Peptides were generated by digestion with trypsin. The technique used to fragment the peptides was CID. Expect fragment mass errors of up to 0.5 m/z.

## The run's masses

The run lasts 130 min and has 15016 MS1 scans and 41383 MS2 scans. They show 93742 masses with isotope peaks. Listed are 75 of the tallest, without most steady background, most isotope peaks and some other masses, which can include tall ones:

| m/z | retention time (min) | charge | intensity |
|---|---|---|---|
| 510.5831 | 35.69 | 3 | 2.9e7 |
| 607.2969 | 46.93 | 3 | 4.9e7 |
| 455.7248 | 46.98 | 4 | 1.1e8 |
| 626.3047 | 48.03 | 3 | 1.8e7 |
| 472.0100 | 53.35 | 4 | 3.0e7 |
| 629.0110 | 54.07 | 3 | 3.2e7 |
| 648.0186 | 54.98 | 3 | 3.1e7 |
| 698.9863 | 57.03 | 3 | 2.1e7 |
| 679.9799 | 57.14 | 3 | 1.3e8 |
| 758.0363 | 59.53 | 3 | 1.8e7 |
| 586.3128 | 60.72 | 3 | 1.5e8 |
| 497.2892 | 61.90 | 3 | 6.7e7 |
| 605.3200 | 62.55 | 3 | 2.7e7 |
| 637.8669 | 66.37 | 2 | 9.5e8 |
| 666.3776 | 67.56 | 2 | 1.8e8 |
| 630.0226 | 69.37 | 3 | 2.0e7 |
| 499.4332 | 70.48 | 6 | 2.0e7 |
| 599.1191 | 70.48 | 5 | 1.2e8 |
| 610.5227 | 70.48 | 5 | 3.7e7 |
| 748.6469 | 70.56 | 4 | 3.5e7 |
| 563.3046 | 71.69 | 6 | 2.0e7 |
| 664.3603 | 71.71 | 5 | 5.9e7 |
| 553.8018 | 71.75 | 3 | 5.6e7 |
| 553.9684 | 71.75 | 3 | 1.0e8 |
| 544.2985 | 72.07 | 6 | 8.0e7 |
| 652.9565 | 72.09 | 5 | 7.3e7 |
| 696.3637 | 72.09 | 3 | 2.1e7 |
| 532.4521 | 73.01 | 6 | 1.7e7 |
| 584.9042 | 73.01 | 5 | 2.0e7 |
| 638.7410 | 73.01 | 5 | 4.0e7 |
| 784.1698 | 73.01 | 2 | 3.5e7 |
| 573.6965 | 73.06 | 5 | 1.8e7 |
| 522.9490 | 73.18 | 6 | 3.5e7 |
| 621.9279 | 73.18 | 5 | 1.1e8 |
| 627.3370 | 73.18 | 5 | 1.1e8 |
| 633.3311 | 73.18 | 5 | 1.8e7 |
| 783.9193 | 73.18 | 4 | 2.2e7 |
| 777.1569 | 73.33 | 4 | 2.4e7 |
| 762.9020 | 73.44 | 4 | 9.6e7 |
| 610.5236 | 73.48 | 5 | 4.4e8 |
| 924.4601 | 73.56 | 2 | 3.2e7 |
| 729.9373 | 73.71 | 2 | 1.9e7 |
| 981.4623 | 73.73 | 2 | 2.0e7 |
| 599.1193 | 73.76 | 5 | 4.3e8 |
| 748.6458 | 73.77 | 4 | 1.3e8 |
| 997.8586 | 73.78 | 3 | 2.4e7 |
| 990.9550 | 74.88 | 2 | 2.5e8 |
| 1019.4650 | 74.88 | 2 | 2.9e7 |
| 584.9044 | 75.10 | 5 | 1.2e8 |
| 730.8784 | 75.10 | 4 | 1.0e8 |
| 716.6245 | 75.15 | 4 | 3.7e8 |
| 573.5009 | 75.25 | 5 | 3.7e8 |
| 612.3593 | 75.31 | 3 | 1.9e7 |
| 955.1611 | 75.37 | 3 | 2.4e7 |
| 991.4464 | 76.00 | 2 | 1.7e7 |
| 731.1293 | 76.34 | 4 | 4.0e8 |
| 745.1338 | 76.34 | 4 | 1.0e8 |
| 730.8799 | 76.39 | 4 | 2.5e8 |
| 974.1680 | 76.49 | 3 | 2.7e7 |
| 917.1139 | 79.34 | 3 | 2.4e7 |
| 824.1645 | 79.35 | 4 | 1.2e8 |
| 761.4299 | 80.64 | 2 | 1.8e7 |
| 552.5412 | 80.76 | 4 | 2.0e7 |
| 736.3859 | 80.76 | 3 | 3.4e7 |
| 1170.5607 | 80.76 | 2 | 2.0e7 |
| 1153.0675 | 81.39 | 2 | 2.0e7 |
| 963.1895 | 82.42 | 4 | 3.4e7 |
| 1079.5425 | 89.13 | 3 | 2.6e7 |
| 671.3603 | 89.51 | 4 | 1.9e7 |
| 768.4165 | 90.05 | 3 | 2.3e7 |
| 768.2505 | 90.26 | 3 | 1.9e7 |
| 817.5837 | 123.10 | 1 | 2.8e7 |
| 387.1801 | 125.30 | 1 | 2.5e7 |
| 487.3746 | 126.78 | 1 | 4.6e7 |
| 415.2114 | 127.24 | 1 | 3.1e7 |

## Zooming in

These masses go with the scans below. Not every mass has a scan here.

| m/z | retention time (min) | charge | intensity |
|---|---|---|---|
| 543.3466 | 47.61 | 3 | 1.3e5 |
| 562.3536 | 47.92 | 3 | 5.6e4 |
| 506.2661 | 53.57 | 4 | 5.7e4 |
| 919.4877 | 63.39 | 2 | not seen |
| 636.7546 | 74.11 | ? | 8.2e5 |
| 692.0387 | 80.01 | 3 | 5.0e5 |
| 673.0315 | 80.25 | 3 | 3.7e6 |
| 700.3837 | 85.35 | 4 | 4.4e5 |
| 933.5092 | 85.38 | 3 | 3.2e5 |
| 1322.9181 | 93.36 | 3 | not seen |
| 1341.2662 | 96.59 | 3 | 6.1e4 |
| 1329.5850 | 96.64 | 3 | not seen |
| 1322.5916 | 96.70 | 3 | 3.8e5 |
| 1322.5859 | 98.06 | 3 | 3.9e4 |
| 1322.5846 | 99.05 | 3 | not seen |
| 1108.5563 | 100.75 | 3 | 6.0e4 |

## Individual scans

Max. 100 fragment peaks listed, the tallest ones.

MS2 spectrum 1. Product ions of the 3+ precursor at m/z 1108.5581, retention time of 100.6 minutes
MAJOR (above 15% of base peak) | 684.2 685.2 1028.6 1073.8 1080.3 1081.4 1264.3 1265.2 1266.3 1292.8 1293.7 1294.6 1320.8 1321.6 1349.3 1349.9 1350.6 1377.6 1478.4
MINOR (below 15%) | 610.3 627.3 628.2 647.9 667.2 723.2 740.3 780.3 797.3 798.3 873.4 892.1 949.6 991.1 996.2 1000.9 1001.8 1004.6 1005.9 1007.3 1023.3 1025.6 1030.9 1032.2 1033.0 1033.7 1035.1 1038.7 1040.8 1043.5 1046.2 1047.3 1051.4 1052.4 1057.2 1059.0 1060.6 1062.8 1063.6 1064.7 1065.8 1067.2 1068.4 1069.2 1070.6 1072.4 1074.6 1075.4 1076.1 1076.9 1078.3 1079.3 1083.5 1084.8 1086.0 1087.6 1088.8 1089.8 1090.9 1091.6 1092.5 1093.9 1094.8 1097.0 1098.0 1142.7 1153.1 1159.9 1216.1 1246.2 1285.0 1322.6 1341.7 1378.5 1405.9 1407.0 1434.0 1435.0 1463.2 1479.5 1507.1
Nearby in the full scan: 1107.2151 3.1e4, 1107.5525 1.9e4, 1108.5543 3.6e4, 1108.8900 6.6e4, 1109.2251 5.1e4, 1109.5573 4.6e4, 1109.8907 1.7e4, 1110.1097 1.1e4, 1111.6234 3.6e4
Explained peaks: none made
Peptide matches: no peptide assigned

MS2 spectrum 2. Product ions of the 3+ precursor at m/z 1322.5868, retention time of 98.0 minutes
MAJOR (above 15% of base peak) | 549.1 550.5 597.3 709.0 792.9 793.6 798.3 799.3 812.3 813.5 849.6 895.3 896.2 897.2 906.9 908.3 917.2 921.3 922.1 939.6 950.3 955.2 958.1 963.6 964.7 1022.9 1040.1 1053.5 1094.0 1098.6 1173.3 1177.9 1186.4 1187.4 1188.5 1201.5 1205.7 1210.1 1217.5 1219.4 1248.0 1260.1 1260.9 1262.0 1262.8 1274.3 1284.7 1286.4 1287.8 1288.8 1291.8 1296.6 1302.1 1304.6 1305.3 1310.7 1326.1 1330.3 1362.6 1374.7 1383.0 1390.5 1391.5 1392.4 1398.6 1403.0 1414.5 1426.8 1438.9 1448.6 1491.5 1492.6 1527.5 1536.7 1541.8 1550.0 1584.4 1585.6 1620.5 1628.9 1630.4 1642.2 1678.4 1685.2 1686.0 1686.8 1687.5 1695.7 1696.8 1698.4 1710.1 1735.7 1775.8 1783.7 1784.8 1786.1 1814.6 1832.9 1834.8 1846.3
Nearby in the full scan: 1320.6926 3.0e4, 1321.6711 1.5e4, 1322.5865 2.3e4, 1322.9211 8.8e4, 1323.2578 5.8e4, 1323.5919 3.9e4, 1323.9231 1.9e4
Explained peaks:
1783.7	y31 2+
1186.4	y10
849.6	y15 2+
1491.5	y26 2+
1685.2	y29 2+
963.6	y17 2+
1187.4	y10 isotope
895.3	y8
906.9	y16 2+
1584.4	y14
1585.6	y14 isotope
1832.9	y32 2+
1390.5	b25 2+
709.0	y7
1201.5	b11-H2O
1448.6	b13
792.9	y14 2+
549.1	y6
1219.4	b11
1620.5	b15 or b28-H2O 2+
1094.0	y19 2+
597.3	b6
1527.5	y13 or b27-H2O 2+
Peptide matches:
1. ATEVPVSWDSFNN[+0.9840]GDC[+57.0215]FILDLGNNIYQWC[+57.0215]GSGSNK [75%]
2. ATEVPVSWDSFN[+0.9840]NGDC[+57.0215]FILDLGNNIYQWC[+57.0215]GSGSNK [15%]
Positional isomers that this scan does not fully resolve.

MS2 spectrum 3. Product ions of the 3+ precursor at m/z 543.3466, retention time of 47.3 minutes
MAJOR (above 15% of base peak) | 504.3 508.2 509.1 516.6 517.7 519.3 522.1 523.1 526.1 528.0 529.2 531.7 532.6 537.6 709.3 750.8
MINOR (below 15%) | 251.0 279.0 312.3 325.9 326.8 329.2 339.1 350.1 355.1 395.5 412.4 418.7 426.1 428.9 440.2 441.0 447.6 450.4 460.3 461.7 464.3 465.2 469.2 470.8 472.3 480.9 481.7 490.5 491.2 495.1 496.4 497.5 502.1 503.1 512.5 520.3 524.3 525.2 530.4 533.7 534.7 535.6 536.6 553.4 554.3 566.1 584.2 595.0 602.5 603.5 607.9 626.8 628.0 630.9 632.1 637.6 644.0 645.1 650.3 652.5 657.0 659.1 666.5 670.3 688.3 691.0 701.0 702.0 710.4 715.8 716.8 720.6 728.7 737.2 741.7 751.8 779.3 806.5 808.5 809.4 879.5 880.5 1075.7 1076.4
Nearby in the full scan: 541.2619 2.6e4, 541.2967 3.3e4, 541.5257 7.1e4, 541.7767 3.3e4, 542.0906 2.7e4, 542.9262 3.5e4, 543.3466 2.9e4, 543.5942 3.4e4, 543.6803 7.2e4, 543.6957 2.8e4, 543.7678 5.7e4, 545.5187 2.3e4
Explained peaks:
750.8	y15 2+
709.3	y7
652.5	y6
701.0	y14 2+
595.0	y12 2+
806.5	b8
553.4	b5
710.4	y7 isotope
879.5	y9
1075.7	y11
Peptide matches:
1. KVIVIPVGIGPHASLK [99%]

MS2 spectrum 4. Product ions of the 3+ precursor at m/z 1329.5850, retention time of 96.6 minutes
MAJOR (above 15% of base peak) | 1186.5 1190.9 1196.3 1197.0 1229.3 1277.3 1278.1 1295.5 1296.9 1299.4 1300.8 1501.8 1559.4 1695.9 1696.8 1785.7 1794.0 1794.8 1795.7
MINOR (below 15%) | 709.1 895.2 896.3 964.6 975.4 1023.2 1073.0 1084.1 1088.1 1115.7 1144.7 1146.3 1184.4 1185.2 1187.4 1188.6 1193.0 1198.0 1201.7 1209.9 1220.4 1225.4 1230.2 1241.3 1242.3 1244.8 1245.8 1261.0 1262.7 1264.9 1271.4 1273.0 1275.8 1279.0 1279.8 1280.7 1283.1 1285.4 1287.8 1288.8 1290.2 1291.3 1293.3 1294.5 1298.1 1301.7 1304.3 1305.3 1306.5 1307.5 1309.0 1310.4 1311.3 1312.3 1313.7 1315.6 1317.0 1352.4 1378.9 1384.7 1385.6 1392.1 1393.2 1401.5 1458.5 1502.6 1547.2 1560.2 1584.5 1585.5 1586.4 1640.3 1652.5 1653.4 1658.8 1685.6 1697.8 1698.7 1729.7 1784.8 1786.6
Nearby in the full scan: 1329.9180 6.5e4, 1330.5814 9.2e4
Explained peaks:
1794.0	y31 2+
1695.9	y29 2+
1501.8	y26 2+
1186.5	y10
1299.4	y11
1559.4	y27 2+
1652.5	y28 2+
1287.8	b23 2+
1384.7	y24 2+
1584.5	y14
895.2	y8
1187.4	y10 isotope
1242.3	y21 2+
1585.5	y14 isotope
1401.5	b25 2+
1315.6	b12-H2O
896.3	y8 isotope
Peptide matches:
1. ATEVPVSWDSFNNGDC[+57.0215]FILDLGNNIYQWC[+57.0215]GSGSNK with a sodium ion in place of a proton (+21.982 Da); the site is not settled [40%]

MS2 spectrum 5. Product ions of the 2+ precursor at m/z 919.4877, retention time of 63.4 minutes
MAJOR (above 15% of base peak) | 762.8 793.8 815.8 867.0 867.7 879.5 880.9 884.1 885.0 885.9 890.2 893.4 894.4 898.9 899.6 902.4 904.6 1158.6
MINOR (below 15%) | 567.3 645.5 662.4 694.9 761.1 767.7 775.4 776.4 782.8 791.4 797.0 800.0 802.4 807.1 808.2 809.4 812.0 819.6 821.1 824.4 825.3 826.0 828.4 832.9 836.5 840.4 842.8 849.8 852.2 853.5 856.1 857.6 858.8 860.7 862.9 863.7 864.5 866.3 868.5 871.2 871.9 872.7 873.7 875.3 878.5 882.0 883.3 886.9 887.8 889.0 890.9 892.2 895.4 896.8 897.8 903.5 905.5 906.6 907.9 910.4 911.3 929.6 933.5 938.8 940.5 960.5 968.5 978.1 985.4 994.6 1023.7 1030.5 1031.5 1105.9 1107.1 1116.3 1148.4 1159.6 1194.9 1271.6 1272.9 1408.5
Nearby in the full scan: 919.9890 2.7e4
Explained peaks: none made
Peptide matches: no peptide assigned

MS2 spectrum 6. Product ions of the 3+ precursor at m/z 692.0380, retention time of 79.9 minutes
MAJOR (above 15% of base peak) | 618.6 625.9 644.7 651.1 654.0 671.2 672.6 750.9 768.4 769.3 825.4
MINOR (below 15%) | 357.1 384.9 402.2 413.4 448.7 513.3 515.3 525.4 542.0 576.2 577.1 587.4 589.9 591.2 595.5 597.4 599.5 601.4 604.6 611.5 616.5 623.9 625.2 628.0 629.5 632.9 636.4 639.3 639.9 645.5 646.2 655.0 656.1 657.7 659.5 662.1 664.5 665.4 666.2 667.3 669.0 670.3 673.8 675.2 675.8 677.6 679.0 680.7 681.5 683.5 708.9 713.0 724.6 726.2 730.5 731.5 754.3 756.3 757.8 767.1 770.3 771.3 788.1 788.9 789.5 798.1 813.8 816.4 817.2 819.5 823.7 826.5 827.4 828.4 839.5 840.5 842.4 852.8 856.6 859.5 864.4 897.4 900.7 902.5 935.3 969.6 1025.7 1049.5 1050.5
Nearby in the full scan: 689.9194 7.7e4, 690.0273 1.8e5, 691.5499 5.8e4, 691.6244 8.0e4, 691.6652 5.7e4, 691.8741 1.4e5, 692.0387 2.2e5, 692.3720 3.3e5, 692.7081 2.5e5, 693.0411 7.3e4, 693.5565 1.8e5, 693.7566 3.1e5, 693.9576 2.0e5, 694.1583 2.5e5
Explained peaks:
654.0	b10 2+
768.4	y7
618.6	b9 2+
671.2	y6
384.9	y7 2+
625.2	b5-NH3
859.5	b14 2+
839.5	y8
1049.5	b8
902.5	b7
840.5	y8 isotope
1050.5	b8 isotope
1025.7	y9
789.5	b6
Peptide matches:
1. [+57.0215]-KEDLVFIFWAPENAPLK [60%]
2. KED[+57.0215]LVFIFWAPENAPLK [5%]
Positional isomers that this scan does not fully resolve.

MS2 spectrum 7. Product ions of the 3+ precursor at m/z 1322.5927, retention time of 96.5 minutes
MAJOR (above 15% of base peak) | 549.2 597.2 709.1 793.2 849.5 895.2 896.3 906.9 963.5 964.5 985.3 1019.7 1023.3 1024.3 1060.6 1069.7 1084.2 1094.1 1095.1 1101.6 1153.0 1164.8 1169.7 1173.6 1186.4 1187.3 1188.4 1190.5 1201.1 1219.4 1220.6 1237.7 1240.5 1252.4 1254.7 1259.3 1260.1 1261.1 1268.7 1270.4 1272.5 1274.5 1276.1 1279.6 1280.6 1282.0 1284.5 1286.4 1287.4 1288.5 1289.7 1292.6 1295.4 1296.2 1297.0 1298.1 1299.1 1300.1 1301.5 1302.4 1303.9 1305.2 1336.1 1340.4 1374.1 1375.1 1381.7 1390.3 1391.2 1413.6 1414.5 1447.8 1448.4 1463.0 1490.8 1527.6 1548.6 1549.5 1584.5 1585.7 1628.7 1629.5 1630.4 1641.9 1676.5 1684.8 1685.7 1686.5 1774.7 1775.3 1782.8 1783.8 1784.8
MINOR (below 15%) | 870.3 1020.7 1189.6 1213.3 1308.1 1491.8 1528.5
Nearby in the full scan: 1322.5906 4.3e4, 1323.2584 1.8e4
Explained peaks:
1390.3	b25 2+
963.5	y17 2+
1186.4	y10
895.2	y8
1782.8	y31 2+
1023.3	y9
1684.8	y29 2+
1187.3	y10 isotope
896.3	y8 isotope
1548.6	y27 2+
1584.5	y14
1585.7	y14 isotope
1259.3	y22 2+
709.1	y7
1219.4	b11 or b22 2+
1490.8	y26 2+
1628.7	b28 2+
906.9	y16 2+
849.5	y15 2+
597.2	b6
1024.3	y9 isotope
549.2	y6
1173.6	y20 2+
985.3	b9
1413.6	y12
1527.6	y13
1414.5	y12 isotope
870.3	b8
1528.5	y13 isotope
Peptide matches:
1. ATEVPVSWDSFNNGDC[+57.0215]FILDLGNNIYQWC[+57.0215]GSGSNK picked at isotope +1 [65%]
2. ATEVPVSWDSFNN[+0.9840]GDC[+57.0215]FILDLGNNIYQWC[+57.0215]GSGSNK [20%]

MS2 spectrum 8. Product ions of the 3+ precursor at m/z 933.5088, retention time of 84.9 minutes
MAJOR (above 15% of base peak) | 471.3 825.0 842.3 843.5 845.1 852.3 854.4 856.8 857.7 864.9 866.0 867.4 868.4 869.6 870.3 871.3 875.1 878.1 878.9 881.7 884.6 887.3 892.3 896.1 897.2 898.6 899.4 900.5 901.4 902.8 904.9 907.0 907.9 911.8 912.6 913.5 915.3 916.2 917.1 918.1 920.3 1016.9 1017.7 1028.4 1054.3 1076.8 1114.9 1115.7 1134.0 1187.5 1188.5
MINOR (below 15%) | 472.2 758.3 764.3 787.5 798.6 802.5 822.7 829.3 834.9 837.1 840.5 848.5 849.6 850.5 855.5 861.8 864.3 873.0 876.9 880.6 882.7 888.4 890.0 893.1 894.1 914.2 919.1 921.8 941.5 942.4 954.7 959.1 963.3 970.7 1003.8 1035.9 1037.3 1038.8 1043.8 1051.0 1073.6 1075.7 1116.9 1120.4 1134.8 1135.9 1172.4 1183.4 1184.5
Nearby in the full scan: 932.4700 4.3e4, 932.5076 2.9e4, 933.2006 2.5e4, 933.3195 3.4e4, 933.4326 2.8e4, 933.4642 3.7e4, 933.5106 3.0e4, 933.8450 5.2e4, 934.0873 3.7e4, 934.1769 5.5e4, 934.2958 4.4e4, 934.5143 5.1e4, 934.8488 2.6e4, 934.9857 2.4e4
Explained peaks: none made
Peptide matches: unknown

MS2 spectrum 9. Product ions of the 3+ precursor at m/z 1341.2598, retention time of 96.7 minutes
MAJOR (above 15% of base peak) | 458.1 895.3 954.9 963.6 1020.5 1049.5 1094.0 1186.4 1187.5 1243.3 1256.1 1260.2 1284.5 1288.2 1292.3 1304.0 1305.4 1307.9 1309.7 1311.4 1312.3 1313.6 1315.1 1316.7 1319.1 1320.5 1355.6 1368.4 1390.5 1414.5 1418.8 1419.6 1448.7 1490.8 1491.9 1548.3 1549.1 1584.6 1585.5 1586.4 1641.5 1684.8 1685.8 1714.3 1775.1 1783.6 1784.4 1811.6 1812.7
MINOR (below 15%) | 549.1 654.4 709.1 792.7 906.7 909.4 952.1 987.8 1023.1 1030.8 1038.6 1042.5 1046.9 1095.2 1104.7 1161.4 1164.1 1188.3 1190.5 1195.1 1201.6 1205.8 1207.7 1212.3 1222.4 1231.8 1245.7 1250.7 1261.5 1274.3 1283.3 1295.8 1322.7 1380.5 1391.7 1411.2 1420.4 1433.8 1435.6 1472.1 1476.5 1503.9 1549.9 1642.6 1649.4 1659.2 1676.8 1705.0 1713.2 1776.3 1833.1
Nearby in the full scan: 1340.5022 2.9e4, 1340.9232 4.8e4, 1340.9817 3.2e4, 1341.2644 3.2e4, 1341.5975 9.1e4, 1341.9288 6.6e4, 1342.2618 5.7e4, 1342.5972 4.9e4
Explained peaks:
963.6	y17 2+
1186.4	y10
1684.8	y29 2+
1418.8	b25 2+
1187.5	y10 isotope
1585.5	y14 isotope
895.3	y8
458.1	b4
1390.5	b12
1584.6	y14
1548.3	y27 2+
1316.7	y23 2+
1490.8	y26 2+
709.1	y7
549.1	y6
909.4	b8-H2O
1023.1	y9
654.4	b6
1391.7	b12 isotope
1042.5	b9
Peptide matches:
1. [+57.0215]-ATEVPVSWDSFNNGDC[+57.0215]FILDLGNNIYQWC[+57.0215]GSGSNK [35%]

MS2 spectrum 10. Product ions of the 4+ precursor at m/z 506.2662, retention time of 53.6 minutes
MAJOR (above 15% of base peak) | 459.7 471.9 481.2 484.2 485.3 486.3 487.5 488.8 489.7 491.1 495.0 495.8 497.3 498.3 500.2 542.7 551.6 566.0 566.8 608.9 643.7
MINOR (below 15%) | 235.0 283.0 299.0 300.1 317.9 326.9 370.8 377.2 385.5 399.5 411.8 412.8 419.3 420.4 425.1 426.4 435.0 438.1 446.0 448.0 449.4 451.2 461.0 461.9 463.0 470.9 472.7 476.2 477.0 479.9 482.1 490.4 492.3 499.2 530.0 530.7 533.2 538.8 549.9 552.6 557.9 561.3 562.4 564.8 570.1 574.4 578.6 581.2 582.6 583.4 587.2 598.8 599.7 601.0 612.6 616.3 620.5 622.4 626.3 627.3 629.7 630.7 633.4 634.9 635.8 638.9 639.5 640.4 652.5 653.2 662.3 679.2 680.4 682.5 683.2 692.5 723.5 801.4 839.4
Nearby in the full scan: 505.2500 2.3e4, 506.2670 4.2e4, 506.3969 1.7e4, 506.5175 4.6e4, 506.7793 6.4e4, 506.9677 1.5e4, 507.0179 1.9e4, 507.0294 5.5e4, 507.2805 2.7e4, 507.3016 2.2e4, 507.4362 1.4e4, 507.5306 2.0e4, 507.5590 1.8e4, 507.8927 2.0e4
Explained peaks:
498.3	b9 2+ or y4-H2O
578.6	y10 2+
653.2	y5
Peptide matches:
1. DPAQIVQDKTSVSHMPIR [90%]

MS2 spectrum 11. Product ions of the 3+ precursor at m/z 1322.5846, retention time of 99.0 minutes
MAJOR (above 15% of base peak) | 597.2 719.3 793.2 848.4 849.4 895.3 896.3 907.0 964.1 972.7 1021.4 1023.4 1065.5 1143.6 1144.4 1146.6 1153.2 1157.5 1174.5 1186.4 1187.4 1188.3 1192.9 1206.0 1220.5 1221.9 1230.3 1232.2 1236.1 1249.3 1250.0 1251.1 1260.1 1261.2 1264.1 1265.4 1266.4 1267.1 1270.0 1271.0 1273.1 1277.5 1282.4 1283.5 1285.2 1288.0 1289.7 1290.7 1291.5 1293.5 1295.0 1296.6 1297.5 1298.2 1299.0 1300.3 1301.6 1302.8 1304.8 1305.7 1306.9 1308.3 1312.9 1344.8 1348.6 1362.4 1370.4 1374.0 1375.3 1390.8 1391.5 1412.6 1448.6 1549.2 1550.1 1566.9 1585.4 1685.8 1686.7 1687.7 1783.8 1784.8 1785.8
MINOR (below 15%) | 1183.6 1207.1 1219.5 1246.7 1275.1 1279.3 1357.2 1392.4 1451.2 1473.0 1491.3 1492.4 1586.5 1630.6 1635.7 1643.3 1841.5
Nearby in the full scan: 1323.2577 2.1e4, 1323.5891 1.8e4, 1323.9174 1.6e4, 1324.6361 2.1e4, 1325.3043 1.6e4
Explained peaks:
1374.0	y24 2+
1023.4	y9
1390.8	b25 2+
1186.4	y10
895.3	y8
907.0	y16 2+
1187.4	y10 isotope
1448.6	b13
597.2	b6
1491.3	y26 2+
1219.5	b11
Peptide matches:
1. ATEVPVSWDSFNN[+0.9840]GDC[+57.0215]FILDLGNNIYQWC[+57.0215]GSGSNK [30%]
2. ATEVPVSWDSFNNGDC[+57.0215]FILDLGN[+0.9840]NIYQWC[+57.0215]GSGSNK [25%]
3. ATEVPVSWDSFNNGDC[+57.0215]FILDLGNN[+0.9840]IYQWC[+57.0215]GSGSNK [20%]
4. ATEVPVSWDSFN[+0.9840]NGDC[+57.0215]FILDLGNNIYQWC[+57.0215]GSGSNK [5%]
Positional isomers that this scan does not fully resolve.

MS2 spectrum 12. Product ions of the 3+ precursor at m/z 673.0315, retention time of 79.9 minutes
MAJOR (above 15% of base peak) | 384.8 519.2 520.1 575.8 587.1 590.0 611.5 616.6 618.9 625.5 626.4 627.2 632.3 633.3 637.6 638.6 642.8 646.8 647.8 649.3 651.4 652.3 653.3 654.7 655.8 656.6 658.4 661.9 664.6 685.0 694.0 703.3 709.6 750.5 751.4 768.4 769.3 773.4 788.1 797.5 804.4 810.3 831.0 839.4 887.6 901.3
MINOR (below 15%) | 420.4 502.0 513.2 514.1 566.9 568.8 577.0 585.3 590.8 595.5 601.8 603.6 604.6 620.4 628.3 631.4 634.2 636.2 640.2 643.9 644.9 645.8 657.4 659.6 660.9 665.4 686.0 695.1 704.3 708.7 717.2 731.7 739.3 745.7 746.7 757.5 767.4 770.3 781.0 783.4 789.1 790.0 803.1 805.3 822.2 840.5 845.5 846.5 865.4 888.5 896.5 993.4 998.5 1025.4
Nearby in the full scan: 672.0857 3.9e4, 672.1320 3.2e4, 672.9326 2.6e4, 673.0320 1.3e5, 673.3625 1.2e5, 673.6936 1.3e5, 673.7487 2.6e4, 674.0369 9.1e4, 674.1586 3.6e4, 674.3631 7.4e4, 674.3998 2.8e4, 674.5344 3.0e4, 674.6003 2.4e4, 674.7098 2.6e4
Explained peaks:
625.5	b10 2+
768.4	y7
769.3	y7 isotope
384.8	y7 2+
590.0	b9 2+
831.0	b14 2+
839.4	y8
587.1	y10 2+
585.3	b5
845.5	b7
420.4	y8 2+
717.2	y12 2+
840.5	y8 isotope
1025.4	y9
846.5	b7 isotope
513.2	y9 2+
Peptide matches:
1. KEDLVFIFWAPENAPLK [90%]

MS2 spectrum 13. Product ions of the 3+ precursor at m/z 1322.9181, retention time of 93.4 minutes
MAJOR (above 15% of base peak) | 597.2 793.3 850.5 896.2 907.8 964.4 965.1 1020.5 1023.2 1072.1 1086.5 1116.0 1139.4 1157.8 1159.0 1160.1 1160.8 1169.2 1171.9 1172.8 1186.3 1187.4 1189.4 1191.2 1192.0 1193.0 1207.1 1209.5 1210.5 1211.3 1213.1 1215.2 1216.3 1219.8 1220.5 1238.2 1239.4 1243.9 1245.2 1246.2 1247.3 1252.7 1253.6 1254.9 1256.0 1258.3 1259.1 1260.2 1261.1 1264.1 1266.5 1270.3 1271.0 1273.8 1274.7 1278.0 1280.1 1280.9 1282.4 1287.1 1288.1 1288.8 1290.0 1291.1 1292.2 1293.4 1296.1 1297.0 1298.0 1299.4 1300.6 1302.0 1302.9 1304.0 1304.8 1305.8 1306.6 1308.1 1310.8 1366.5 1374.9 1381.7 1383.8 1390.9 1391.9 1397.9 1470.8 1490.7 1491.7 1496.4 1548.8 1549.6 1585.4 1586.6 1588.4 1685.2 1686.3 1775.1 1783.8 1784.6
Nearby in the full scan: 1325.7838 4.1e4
Explained peaks:
1299.4	y11
1685.2	y29 2+
1186.3	y10
1191.2	b21 2+
964.4	y17 2+ or b17 2+
1390.9	b25 2+
1219.8	b22 2+
1187.4	y10 isotope
597.2	b6
1260.2	y22 2+
1548.8	y27 2+
793.3	y14 2+
1020.5	y18 2+ or b18 2+
1381.7	b25-H2O 2+
Peptide matches:
1. ATEVPVSWDSFNNGDC[+57.0215]FILDLGNN[+0.9840]IYQWC[+57.0215]GSGSNK picked at isotope +1 [20%]
2. ATEVPVSWDSFNN[+0.9840]GDC[+57.0215]FILDLGNNIYQWC[+57.0215]GSGSN[+0.9840]K [15%]
3. ATEVPVSWDSFNN[+0.9840]GDC[+57.0215]FILDLGN[+0.9840]NIYQWC[+57.0215]GSGSNK [10%]
4. ATEVPVSWDSFNN[+0.9840]GDC[+57.0215]FILDLGNN[+0.9840]IYQWC[+57.0215]GSGSNK [10%]

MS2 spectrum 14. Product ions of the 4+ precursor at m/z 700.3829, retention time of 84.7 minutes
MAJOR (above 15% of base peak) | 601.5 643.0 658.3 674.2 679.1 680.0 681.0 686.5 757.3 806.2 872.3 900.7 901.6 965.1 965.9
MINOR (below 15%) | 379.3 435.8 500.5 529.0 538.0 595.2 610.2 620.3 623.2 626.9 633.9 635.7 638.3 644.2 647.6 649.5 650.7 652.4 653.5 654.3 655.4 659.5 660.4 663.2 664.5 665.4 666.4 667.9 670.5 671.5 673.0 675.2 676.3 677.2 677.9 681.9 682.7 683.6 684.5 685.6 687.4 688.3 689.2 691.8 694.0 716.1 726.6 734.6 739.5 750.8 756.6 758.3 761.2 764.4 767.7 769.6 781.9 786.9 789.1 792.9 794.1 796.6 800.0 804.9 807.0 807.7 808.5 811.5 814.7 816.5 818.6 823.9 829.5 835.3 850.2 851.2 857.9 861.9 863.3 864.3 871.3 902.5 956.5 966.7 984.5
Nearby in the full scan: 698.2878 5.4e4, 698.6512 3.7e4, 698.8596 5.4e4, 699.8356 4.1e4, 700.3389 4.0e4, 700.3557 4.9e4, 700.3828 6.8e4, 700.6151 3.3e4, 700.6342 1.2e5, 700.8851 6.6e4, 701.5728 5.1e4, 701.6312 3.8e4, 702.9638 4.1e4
Explained peaks:
900.7	y17 2+
965.1	y18 2+
643.0	b11 2+
757.3	b6
658.3	b5
872.3	y16 2+
500.5	b8 2+
683.6	y6
529.0	b9 2+
435.8	b7 2+
659.5	b5 isotope
Peptide matches:
1. [+57.0215]-SRDIEVLEGMPLFAELSGNLVPVKK [15%]
2. SRDIE[+57.0215]VLEGMPLFAELSGNLVPVKK [10%]
3. SRD[+57.0215]IEVLEGMPLFAELSGNLVPVKK [5%]
Positional isomers that this scan does not fully resolve.

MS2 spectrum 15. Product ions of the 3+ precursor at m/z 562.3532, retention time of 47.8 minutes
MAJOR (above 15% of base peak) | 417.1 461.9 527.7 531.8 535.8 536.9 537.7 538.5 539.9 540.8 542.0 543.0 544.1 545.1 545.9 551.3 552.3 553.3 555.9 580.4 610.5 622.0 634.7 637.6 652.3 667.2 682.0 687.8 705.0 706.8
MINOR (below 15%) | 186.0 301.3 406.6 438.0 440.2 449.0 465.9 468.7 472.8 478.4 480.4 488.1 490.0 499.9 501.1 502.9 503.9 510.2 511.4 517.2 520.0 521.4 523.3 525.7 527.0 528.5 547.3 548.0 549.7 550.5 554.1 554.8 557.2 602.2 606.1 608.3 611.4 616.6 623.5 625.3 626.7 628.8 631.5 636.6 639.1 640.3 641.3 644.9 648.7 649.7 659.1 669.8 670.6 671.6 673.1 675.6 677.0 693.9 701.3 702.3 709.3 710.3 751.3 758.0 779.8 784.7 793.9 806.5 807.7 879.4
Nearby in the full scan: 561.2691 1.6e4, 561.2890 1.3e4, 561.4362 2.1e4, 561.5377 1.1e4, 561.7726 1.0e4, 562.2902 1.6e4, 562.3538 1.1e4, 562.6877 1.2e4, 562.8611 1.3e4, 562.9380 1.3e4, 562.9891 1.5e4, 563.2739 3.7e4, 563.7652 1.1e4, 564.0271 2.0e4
Explained peaks: none made
Peptide matches: no peptide assigned

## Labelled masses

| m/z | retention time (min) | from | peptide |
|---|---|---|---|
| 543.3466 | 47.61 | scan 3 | KVIVIPVGIGPHASLK |
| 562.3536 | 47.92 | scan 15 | unlabelled |
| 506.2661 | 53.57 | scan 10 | DPAQIVQDKTSVSHMPIR |
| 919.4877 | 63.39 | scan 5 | unlabelled |
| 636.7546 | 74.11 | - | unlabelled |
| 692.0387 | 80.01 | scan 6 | [+57.0215]-KEDLVFIFWAPENAPLK (uncertain) |
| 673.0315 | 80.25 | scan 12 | KEDLVFIFWAPENAPLK |
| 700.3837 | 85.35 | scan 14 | [+57.0215]-SRDIEVLEGMPLFAELSGNLVPVKK (only a guess) |
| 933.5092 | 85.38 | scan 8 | unlabelled |
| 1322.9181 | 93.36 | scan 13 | ATEVPVSWDSFNNGDC[+57.0215]FILDLGNN[+0.9840]IYQWC[+57.0215]GSGSNK picked at isotope +1 (only a guess) |
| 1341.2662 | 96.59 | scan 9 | [+57.0215]-ATEVPVSWDSFNNGDC[+57.0215]FILDLGNNIYQWC[+57.0215]GSGSNK (only a guess) |
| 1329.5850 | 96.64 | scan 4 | ATEVPVSWDSFNNGDC[+57.0215]FILDLGNNIYQWC[+57.0215]GSGSNK plus a sodium ion in place of a proton (+21.982 Da), site not determined (only a guess) |
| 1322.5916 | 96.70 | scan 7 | ATEVPVSWDSFNNGDC[+57.0215]FILDLGNNIYQWC[+57.0215]GSGSNK picked at isotope +1 (modification uncertain) |
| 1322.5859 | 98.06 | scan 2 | ATEVPVSWDSFNN[+0.9840]GDC[+57.0215]FILDLGNNIYQWC[+57.0215]GSGSNK (site uncertain) |
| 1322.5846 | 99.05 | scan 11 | ATEVPVSWDSFNN[+0.9840]GDC[+57.0215]FILDLGNNIYQWC[+57.0215]GSGSNK (only a guess) |
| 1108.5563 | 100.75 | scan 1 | unlabelled |